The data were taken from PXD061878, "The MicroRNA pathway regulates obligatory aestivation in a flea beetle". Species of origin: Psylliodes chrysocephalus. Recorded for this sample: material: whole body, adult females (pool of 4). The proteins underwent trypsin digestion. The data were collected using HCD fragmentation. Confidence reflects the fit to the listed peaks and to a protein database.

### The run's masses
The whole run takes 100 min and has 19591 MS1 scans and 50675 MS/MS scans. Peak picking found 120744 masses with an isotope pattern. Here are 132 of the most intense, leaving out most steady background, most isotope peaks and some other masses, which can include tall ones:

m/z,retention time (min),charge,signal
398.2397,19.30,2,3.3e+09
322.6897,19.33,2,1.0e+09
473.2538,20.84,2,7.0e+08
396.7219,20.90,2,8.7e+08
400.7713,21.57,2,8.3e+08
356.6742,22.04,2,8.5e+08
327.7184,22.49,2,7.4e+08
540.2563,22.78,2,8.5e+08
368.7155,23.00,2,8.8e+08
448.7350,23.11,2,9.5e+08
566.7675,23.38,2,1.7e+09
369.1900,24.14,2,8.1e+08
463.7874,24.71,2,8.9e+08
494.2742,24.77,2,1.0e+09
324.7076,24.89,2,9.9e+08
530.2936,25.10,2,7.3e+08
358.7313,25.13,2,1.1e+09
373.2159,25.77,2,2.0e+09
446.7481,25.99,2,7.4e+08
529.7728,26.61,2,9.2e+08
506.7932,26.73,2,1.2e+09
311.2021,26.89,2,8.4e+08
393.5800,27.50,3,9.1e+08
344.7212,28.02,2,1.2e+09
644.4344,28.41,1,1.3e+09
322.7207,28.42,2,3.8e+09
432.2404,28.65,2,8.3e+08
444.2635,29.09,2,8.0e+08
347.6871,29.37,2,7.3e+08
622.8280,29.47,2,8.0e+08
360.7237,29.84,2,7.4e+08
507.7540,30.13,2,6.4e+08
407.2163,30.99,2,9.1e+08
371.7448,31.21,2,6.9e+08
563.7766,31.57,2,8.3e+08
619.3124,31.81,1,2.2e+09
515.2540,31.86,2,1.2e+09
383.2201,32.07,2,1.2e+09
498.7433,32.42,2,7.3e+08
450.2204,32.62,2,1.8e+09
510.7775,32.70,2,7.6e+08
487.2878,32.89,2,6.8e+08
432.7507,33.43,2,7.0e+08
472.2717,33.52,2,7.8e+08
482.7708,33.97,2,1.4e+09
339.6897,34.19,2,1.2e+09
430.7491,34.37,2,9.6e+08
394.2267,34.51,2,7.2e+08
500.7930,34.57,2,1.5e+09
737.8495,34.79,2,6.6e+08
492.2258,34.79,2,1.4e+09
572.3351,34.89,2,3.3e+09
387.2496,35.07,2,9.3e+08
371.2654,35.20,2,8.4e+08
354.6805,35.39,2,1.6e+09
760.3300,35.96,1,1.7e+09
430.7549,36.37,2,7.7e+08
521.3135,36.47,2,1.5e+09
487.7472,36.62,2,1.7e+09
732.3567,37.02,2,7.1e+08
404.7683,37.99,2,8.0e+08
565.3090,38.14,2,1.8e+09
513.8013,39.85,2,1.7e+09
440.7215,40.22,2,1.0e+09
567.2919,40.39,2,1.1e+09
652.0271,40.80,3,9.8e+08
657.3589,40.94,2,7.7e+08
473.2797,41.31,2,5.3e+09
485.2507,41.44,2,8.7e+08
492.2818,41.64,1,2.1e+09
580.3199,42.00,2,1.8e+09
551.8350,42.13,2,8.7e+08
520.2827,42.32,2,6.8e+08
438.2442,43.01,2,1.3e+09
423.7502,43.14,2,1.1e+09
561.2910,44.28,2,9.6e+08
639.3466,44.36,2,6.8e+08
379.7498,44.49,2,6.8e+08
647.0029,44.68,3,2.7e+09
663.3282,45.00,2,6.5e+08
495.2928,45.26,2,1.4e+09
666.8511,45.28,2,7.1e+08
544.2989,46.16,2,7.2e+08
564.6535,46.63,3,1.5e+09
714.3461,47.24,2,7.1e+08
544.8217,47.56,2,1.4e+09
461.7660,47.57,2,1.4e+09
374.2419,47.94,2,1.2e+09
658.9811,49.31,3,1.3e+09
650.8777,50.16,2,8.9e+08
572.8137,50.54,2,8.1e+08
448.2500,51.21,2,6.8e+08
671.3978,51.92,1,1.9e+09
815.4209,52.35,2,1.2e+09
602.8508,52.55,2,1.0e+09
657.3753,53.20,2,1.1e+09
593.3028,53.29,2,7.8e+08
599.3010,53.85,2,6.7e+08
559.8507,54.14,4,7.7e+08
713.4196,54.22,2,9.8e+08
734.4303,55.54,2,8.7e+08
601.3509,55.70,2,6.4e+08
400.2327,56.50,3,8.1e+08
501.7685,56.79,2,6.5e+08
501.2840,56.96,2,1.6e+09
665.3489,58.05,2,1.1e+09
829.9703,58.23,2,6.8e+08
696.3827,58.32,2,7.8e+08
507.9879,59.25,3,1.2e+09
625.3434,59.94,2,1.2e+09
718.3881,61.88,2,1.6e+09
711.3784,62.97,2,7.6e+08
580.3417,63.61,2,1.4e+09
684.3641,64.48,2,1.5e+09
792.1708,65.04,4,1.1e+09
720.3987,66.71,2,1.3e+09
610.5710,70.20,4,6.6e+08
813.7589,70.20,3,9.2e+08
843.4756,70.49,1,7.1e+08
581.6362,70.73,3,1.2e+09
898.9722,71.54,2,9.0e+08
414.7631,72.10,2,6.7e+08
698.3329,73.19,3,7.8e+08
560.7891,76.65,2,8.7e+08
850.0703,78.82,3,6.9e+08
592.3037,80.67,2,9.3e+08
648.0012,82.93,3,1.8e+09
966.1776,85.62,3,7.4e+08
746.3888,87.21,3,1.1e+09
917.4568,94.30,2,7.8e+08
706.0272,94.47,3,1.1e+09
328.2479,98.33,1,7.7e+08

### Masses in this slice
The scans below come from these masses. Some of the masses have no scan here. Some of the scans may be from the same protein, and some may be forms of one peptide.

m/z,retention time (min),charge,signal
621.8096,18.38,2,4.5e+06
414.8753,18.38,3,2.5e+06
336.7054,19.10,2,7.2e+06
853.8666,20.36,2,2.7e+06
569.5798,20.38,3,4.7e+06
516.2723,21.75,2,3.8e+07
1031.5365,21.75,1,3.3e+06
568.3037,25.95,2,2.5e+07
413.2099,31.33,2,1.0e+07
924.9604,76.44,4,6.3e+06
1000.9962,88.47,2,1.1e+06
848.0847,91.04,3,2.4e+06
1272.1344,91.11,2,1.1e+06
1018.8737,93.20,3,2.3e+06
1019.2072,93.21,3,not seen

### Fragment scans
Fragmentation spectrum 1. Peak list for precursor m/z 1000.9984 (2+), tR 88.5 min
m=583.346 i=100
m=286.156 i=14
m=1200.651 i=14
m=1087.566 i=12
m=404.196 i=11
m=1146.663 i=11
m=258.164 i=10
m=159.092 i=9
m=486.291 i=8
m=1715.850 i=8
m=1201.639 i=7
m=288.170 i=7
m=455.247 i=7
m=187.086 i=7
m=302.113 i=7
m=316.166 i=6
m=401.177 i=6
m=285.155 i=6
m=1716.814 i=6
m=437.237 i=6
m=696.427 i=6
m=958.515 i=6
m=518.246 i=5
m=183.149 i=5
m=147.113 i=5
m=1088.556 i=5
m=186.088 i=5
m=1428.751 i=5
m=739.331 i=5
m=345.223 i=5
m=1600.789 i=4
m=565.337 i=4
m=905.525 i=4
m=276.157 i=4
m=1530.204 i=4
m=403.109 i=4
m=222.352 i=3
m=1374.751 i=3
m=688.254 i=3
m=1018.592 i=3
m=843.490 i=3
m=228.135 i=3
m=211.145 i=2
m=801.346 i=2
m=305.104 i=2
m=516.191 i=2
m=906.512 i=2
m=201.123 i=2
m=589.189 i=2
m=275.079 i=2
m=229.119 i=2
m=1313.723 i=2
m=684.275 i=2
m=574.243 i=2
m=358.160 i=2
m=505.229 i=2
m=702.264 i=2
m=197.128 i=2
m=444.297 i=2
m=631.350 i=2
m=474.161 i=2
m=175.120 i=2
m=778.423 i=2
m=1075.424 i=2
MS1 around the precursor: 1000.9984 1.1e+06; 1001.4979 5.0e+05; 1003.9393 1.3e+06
Putative peptide: VWDGDDILEDFLPPLEK
P(correct): 0.99
Source protein: Uncharacterized protein (PSYICH_LOCUS6999, A0A9P0GD67)
Marked peaks:
147.113,y1
159.092,immonium W
183.149,int(LP-28)
201.123,int(DI-28)
211.145,int(LP)
229.119,int(DI)
258.164,a2
276.157,y2
286.156,b2
302.113,int(WD)
358.160,int(LED)
401.177,b3
403.109,int(DGDD)
437.237,int(PPLE)
474.161,int(WDGD)
486.291,y4
505.229,int(LEDF)
565.337,y5-18
583.346,y5
688.254,b6
696.427,y6
801.346,b7
843.490,y7
958.515,y8
1087.566,y9
1200.651,y10
1313.723,y11
1428.751,y12
1600.789,y14
1715.850,y15

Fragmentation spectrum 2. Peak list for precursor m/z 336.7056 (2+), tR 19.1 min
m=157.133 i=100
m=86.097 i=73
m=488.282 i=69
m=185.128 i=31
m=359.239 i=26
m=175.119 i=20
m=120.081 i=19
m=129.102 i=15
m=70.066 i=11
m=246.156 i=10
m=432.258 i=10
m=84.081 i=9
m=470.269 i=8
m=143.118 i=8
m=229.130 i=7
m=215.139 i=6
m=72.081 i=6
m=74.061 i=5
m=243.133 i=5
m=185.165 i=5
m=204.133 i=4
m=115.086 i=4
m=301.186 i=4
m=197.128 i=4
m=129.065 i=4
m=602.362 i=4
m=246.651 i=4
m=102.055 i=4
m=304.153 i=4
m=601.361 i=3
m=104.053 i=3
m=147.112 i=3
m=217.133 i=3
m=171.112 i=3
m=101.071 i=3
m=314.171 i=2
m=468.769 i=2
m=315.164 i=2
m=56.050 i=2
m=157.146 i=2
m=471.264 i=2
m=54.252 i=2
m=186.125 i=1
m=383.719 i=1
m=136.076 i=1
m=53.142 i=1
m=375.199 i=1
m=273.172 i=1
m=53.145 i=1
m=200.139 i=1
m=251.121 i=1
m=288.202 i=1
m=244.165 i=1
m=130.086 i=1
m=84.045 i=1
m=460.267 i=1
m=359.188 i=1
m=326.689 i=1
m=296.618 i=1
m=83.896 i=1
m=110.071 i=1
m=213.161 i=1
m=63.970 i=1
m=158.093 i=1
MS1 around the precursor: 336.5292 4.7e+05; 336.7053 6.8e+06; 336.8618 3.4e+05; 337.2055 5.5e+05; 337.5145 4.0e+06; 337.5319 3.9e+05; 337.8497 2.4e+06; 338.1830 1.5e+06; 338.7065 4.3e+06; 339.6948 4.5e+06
Putative peptide: no confident match

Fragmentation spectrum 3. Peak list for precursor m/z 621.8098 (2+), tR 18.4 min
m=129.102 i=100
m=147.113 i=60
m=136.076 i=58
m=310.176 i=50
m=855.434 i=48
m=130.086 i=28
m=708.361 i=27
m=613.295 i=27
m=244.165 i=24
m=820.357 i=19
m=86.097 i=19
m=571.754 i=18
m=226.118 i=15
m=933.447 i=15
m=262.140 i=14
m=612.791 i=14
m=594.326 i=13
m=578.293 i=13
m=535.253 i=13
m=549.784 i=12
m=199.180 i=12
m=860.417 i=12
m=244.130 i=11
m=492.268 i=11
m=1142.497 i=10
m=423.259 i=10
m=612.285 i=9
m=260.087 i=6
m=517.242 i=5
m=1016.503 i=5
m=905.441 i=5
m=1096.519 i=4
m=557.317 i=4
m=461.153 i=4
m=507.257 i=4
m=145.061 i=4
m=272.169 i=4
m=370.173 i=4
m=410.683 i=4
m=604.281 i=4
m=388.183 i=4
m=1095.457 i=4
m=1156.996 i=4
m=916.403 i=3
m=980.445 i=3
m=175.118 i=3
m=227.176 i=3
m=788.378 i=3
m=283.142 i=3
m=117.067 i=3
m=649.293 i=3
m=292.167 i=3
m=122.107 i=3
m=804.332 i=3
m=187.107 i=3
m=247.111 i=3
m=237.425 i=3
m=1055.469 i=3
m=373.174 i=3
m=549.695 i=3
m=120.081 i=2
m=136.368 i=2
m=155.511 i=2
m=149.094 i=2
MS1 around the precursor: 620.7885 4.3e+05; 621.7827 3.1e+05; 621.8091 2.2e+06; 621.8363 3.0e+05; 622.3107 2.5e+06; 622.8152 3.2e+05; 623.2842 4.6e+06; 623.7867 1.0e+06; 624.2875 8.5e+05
Putative peptide: SGDKFNGNLYK
P(correct): 0.99
Source protein: Serpin domain-containing protein (PSYICH_LOCUS5996, A0A9P0CN97)
Marked peaks:
86.097,immonium L/I
117.067,a2
120.081,immonium F
129.102,y1-18
130.086,y1-17
136.076,immonium Y
145.061,b2
147.113,y1
244.130,int(DK)
260.087,b3
292.167,y2-18
310.176,y2
370.173,b4-18
388.183,b4
410.683,b8^2
423.259,y3
492.268,y8^2
507.257,a5
517.242,b5-18
535.253,b5
549.784,y9^2
578.293,y10^2
594.326,y5
613.295,parent-17^2
649.293,b6
708.361,y6
820.357,b8
855.434,y7
905.441,a9
916.403,b9-17
933.447,b9
1096.519,b10

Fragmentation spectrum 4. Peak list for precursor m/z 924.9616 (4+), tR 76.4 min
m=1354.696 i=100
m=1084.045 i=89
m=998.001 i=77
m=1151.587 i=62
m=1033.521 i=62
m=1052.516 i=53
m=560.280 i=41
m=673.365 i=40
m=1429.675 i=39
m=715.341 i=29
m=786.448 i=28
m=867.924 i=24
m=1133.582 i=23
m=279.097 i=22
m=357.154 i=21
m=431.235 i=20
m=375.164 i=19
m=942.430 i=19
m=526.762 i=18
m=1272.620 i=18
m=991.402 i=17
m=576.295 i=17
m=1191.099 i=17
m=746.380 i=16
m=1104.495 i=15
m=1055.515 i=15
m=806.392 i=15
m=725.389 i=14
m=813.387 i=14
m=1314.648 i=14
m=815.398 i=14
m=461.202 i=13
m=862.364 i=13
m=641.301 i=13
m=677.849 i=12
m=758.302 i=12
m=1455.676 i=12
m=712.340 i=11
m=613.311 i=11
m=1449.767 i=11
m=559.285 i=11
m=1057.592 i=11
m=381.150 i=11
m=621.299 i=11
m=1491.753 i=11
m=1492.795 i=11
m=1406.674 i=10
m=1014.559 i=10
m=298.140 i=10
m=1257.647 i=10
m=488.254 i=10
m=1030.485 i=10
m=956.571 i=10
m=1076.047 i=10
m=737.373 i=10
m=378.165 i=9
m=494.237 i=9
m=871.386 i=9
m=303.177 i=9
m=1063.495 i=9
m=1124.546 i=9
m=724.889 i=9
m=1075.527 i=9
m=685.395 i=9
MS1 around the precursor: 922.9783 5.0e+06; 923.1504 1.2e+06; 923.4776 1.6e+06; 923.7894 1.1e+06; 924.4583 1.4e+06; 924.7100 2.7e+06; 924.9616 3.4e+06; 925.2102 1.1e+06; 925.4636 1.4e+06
Putative peptide: STWIAIHNEVYDVTAFLNEHPGGEEVLLEQAGR via the M+2 peak
P(correct): 0.99
Source protein: Cytochrome b5 (PSYICH_LOCUS10406, A0A9P0D181)
Marked peaks:
279.097,int(YD)
303.177,y3
357.154,b3-18
375.164,b3
378.165,int(VYD)
381.150,int(HNE)
431.235,y4
488.254,b4
494.237,int(IHNE)
526.762,b9^2
559.285,b5
560.280,y5
576.295,b10^2
673.365,y6
677.849,y13^2
715.341,b12^2
737.373,y14-18^2
746.380,y14^2
786.448,y7
806.392,b14-18^2
815.398,b14^2
867.924,y16^2
998.001,y18^2
1014.559,y9
1033.521,y19^2
1052.516,b9
1075.527,y20-17^2
1084.045,y20^2
1133.582,y21^2
1151.587,b10
1191.099,y22^2
1257.647,y12
1272.620,y23^2
1314.648,b11
1354.696,y13
1429.675,b12
1491.753,y14

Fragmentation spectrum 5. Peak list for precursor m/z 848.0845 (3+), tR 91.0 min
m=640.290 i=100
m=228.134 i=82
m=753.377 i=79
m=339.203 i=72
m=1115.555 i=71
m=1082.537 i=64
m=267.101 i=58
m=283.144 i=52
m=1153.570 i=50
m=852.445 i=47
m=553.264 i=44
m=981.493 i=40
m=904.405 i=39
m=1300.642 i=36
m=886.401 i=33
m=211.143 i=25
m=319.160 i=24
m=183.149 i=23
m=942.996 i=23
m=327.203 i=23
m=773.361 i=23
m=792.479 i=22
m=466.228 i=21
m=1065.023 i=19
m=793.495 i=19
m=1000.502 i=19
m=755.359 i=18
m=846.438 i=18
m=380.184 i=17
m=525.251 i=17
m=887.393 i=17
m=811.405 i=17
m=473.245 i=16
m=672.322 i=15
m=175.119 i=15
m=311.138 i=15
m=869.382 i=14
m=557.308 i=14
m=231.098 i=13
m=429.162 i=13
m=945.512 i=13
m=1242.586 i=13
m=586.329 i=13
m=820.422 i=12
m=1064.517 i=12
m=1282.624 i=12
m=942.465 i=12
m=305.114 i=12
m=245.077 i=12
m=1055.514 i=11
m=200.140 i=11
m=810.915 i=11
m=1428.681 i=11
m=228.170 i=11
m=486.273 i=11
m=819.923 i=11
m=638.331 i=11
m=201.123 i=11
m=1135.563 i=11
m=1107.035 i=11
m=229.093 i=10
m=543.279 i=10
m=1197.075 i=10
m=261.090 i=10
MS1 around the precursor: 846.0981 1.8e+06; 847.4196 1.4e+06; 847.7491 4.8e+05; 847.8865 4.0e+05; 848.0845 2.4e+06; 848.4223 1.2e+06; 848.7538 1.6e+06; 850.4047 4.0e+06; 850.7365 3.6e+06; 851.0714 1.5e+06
Putative peptide: INVSEETMPLQFATEVLSSFGDK
P(correct): 0.99
Source protein: Uncharacterized protein (PSYICH_LOCUS6999, A0A9P0GD67)
Marked peaks:
183.149,int(PL-28)
200.140,a2
201.123,int(LS)
211.143,int(PL)
228.134,b2
231.098,int(ET)
319.160,y3
327.203,b3
339.203,int(PLQ)
466.228,y4
486.273,int(PLQF)
543.279,b5
553.264,y5
557.308,int(PLQFA)
640.290,y6
672.322,b6
753.377,y7
755.359,b7-18
773.361,b7
810.915,y15-18^2
811.405,y15-17^2
819.923,y15^2
820.422,y15^2+i
852.445,y8
886.401,b8-18
887.393,b8-17
904.405,b8
981.493,y9
1000.502,y18^2
1064.517,y10-18
1065.023,y19^2
1082.537,y10
1135.563,y11-18
1153.570,y11
1242.586,b11
1282.624,y12-18
1300.642,y12
1428.681,y13

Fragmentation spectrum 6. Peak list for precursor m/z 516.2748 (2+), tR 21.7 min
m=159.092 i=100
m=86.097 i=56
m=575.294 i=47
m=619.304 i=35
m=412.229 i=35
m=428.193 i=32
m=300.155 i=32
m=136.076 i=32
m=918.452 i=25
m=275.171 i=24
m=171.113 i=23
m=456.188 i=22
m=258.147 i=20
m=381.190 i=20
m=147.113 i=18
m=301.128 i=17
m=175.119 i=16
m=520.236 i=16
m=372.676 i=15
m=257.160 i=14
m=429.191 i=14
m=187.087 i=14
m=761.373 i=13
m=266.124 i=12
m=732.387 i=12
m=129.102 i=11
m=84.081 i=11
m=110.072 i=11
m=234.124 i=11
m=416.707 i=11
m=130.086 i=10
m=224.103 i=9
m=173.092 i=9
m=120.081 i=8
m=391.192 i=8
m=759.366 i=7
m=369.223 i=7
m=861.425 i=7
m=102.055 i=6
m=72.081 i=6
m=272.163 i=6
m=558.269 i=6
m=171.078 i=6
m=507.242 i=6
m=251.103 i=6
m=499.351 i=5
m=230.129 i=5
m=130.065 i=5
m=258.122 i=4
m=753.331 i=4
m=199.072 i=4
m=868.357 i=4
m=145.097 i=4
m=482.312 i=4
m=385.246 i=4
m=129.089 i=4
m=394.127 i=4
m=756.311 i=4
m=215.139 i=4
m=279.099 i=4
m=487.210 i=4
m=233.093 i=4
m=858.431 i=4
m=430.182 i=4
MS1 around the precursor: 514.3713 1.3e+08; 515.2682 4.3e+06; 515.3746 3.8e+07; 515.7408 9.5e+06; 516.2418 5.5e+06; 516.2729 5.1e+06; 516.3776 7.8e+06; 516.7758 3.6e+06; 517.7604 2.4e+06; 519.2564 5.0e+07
Putative peptide: IGEIVESER
P(correct): 0.90
Source protein: Cytochrome b5 (PSYICH_LOCUS10406, A0A9P0D181)
Marked peaks:
72.081,immonium V
86.097,immonium L/I
102.055,immonium E
171.113,b2
175.119,y1
272.163,a3
300.155,b3
391.192,y3
520.236,y4
619.304,y5
732.387,y6
861.425,y7
918.452,y8

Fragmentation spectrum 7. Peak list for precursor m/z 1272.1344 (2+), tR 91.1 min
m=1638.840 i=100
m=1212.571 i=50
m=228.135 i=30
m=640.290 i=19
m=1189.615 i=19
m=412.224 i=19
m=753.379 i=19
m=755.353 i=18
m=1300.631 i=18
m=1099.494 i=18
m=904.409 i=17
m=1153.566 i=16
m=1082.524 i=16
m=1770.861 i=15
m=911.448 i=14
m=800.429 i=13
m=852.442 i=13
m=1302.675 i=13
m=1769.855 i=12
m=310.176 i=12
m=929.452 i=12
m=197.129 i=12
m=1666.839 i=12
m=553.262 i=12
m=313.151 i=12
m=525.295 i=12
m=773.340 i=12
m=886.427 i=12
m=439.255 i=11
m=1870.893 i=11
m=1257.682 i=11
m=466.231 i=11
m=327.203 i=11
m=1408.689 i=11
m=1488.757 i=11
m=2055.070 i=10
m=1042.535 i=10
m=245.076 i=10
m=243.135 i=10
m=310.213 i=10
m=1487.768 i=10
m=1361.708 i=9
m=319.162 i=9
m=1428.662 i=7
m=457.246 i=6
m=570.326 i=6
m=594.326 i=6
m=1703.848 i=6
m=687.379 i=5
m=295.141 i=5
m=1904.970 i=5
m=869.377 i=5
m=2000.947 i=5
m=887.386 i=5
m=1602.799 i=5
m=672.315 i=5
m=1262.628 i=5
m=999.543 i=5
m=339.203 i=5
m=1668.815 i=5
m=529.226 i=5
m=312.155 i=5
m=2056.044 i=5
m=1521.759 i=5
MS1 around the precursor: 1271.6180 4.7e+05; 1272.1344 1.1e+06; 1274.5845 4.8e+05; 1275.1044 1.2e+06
Putative peptide: INVSEETMPLQFATEVLSSFGDK via the M+1 peak
P(correct): 0.90
Source protein: Uncharacterized protein (PSYICH_LOCUS6999, A0A9P0GD67)
Marked peaks:
228.135,b2
310.176,b3-17
319.162,y3
327.203,b3
339.203,int(PLQ)
466.231,y4
553.262,y5
640.290,y6
672.315,b6
753.379,y7
755.353,b7-18
852.442,y8
887.386,b8-17
904.409,b8
1082.524,y10
1153.566,y11
1262.628,parent-18^2
1300.631,y12
1638.840,y15
1769.855,y16
1770.861,y16+i
1870.893,y17

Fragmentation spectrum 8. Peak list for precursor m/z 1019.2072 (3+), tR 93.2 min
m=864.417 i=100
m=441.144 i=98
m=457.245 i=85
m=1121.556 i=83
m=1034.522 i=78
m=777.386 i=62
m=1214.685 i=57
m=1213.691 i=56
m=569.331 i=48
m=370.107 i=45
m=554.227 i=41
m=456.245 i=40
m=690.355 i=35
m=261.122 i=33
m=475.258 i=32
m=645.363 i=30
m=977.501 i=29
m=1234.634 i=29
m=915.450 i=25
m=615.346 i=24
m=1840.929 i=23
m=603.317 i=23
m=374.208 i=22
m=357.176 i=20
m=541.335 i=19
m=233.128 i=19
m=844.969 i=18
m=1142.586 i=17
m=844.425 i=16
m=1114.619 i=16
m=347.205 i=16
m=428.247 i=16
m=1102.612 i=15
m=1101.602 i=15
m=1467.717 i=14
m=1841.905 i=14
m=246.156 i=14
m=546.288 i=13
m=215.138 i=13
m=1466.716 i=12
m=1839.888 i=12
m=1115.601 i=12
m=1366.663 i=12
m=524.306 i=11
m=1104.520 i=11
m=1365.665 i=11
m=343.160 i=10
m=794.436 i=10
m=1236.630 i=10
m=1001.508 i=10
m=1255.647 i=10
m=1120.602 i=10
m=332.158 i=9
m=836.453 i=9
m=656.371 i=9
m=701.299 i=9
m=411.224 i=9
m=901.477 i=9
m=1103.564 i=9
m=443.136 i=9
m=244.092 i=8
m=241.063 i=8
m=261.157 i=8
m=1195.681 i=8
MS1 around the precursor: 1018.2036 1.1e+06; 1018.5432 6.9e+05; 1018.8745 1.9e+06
Putative peptide: LAGDVLPSTLFVPYITMLSGLSSSQQTAR via the M+3 peak
P(correct): 0.99
Source protein: Uncharacterized protein (PSYICH_LOCUS6999, A0A9P0GD67)
Marked peaks:
215.138,int(TL)
233.128,int(PY-28)
244.092,int(AGD)
246.156,y2
261.122,int(PY)
261.157,int(LF)
343.160,int(AGDV)
347.205,y3
357.176,b4
374.208,int(PYI)
428.247,a5
456.245,b5
457.245,y4-18
475.258,y4
541.335,a6
569.331,b6
603.317,y5
645.363,int(PSTLFV)
690.355,y6
777.386,y7
836.453,b9-18
864.417,y8
977.501,y9
1034.522,y10
1104.520,y11-17
1114.619,b11
1121.556,y11
1195.681,b12-18
1213.691,b12
1214.685,b12+i
1234.634,y12
1365.665,y13
1366.663,y13+i
1466.716,y14
1467.717,y14+i

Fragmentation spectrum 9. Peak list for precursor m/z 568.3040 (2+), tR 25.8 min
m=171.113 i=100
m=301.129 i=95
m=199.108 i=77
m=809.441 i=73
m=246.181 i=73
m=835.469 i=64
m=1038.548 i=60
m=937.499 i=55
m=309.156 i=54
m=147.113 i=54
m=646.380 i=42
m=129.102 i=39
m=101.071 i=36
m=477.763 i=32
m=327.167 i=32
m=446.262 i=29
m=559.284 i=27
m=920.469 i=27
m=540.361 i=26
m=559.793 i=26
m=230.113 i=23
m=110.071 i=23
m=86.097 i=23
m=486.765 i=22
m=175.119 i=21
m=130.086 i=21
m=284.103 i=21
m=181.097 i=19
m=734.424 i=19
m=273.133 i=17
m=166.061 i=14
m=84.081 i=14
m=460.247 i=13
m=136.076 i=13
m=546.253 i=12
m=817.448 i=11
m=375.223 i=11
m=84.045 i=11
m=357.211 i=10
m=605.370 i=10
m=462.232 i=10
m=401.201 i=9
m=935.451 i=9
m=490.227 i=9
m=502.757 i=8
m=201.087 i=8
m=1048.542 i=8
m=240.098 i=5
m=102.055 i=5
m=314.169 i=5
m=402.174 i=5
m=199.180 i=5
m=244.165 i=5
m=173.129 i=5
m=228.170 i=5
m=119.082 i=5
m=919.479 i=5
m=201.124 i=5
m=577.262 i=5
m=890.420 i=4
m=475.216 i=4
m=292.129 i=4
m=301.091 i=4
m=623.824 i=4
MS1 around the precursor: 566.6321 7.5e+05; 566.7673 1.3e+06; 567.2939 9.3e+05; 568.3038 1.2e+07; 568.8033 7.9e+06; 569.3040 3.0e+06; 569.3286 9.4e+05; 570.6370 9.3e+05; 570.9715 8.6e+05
Putative peptide: PTQYSLAEVK
P(correct): 0.99
Source protein: Cytochrome b5 (PSYICH_LOCUS10406, A0A9P0D181)
Marked peaks:
84.045,immonium E-18
84.081,immonium K-17
86.097,immonium L/I
101.071,immonium Q
102.055,immonium E
129.102,y1-18
130.086,y1-17
136.076,immonium Y
147.113,y1
171.113,a2
173.129,int(SL-28)
181.097,b2-18
199.108,b2
201.087,int(AE)
201.124,int(SL)
228.170,y2-18
230.113,int(TQ)
246.181,y2
292.129,int(QY)
309.156,b3-18
314.169,int(LAE)
327.167,b3
357.211,y3-18
375.223,y3
401.201,int(SLAE)
446.262,y4
460.247,y8-18^2
462.232,a4
490.227,b4
559.793,parent-17^2
577.262,b5
646.380,y6
809.441,y7
890.420,b8
920.469,y8-17
937.499,y8
1038.548,y9

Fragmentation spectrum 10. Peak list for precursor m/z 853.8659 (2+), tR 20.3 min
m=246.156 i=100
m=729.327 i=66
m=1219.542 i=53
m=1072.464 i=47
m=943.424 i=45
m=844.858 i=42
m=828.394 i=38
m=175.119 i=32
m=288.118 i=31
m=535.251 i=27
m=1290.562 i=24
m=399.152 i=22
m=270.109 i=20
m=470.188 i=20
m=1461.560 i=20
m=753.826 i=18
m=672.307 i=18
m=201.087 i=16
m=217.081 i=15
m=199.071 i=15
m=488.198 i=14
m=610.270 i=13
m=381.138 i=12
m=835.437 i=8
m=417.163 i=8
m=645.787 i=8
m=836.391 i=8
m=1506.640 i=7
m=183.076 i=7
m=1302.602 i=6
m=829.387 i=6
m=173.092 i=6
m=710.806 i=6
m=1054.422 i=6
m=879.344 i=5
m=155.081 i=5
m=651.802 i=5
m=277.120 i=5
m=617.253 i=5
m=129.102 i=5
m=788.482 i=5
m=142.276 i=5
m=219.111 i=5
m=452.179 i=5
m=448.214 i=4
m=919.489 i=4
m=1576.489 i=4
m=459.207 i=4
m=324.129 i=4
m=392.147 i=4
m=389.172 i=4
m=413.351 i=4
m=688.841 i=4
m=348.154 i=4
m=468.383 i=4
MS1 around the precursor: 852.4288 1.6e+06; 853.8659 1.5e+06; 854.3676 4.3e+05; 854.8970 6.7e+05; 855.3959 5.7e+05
Putative peptide: EASEAFEDVGHSSDAR
P(correct): 0.99
Source protein: Cytochrome b5 (PSYICH_LOCUS10406, A0A9P0D181)
Marked peaks:
173.092,a2
175.119,y1
183.076,b2-18
199.071,int(SE-18)
201.087,b2
217.081,int(SE)
219.111,int(AF)
246.156,y2
270.109,b3-18
277.120,int(FE)
288.118,b3
348.154,int(EAF)
392.147,int(FED)
399.152,b4-18
417.163,b4
448.214,y4
470.188,b5-18
488.198,b5
535.251,y5
610.270,y11^2
617.253,b6-18
645.787,y12^2
672.307,y6
729.327,y7
753.826,y14^2
828.394,y8
844.858,parent-18^2
879.344,b8
943.424,y9
1072.464,y10
1219.542,y11
1290.562,y12
1461.560,b14
1506.640,y14

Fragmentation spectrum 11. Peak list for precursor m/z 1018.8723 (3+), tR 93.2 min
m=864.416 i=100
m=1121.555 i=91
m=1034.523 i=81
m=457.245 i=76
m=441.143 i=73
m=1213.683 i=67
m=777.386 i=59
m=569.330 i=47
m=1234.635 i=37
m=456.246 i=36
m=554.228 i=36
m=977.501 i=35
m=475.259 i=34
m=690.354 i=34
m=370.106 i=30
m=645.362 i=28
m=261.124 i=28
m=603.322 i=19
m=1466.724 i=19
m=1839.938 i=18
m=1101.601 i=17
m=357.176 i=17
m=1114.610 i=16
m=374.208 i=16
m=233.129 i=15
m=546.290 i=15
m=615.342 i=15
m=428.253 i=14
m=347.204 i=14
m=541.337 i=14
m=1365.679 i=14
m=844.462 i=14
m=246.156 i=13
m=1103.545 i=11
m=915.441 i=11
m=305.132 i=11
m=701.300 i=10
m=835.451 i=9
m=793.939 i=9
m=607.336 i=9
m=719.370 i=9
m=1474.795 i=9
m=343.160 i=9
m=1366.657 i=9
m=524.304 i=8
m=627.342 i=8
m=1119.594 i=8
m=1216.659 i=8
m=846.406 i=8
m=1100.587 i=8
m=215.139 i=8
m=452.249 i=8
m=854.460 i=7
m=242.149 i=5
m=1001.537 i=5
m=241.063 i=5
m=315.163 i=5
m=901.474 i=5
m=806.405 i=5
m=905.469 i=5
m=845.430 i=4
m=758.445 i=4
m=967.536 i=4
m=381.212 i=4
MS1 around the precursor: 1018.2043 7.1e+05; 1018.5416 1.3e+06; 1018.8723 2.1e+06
Putative peptide: LAGDVLPSTLFVPYITMLSGLSSSQQTAR via the M+2 peak
P(correct): 0.99
Source protein: Uncharacterized protein (PSYICH_LOCUS6999, A0A9P0GD67)
Marked peaks:
215.139,int(TL)
233.129,int(PY-28)
242.149,b3
246.156,y2
261.124,int(PY)
343.160,int(AGDV)
347.204,y3
357.176,b4
374.208,int(PYI)
428.253,a5
456.246,b5
475.259,y4
541.337,a6
546.290,int(PSTLF)
569.330,b6
603.322,y5
645.362,int(PSTLFV)
690.354,y6
777.386,y7
846.406,y8-18
854.460,b9
864.416,y8
967.536,b10
977.501,y9
1034.523,y10
1103.545,y11-18
1114.610,b11
1121.555,y11
1213.683,b12
1234.635,y12
1365.679,y13
1466.724,y14
1839.938,y17

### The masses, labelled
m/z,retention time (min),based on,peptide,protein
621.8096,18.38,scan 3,SGDKFNGNLYK,Serpin domain-containing protein (A0A9P0CN97)
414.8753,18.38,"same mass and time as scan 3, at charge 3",SGDKFNGNLYK,Serpin domain-containing protein (A0A9P0CN97)
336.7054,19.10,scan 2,not assigned,-
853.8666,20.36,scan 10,EASEAFEDVGHSSDAR,Cytochrome b5 (A0A9P0D181)
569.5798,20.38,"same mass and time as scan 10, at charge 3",EASEAFEDVGHSSDAR,Cytochrome b5 (A0A9P0D181)
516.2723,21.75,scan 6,IGEIVESER,Cytochrome b5 (A0A9P0D181)
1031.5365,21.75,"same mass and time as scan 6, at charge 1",IGEIVESER,Cytochrome b5 (A0A9P0D181)
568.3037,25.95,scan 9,PTQYSLAEVK,Cytochrome b5 (A0A9P0D181)
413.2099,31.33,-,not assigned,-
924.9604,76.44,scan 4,STWIAIHNEVYDVTAFLNEHPGGEEVLLEQAGR via the M+2 peak,Cytochrome b5 (A0A9P0D181)
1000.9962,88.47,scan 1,VWDGDDILEDFLPPLEK,Uncharacterized protein (A0A9P0GD67)
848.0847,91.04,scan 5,INVSEETMPLQFATEVLSSFGDK,Uncharacterized protein (A0A9P0GD67)
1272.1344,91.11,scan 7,INVSEETMPLQFATEVLSSFGDK via the M+1 peak,Uncharacterized protein (A0A9P0GD67)
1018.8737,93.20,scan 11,LAGDVLPSTLFVPYITMLSGLSSSQQTAR via the M+2 peak,Uncharacterized protein (A0A9P0GD67)
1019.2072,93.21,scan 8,LAGDVLPSTLFVPYITMLSGLSSSQQTAR via the M+3 peak,Uncharacterized protein (A0A9P0GD67)

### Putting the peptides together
- Scans 1, 5, 7, 8 and 11: 3 peptides of Uncharacterized protein (PSYICH_LOCUS6999, A0A9P0GD67). These scans cover residues 150-178, 1055-1077 and 1198-1214 of its 1544 residues.
- Scans 4, 6, 9 and 10: 4 peptides of Cytochrome b5 (PSYICH_LOCUS10406, A0A9P0D181). These scans cover residues 2-11, 18-66 and 74-82 of its 128 residues.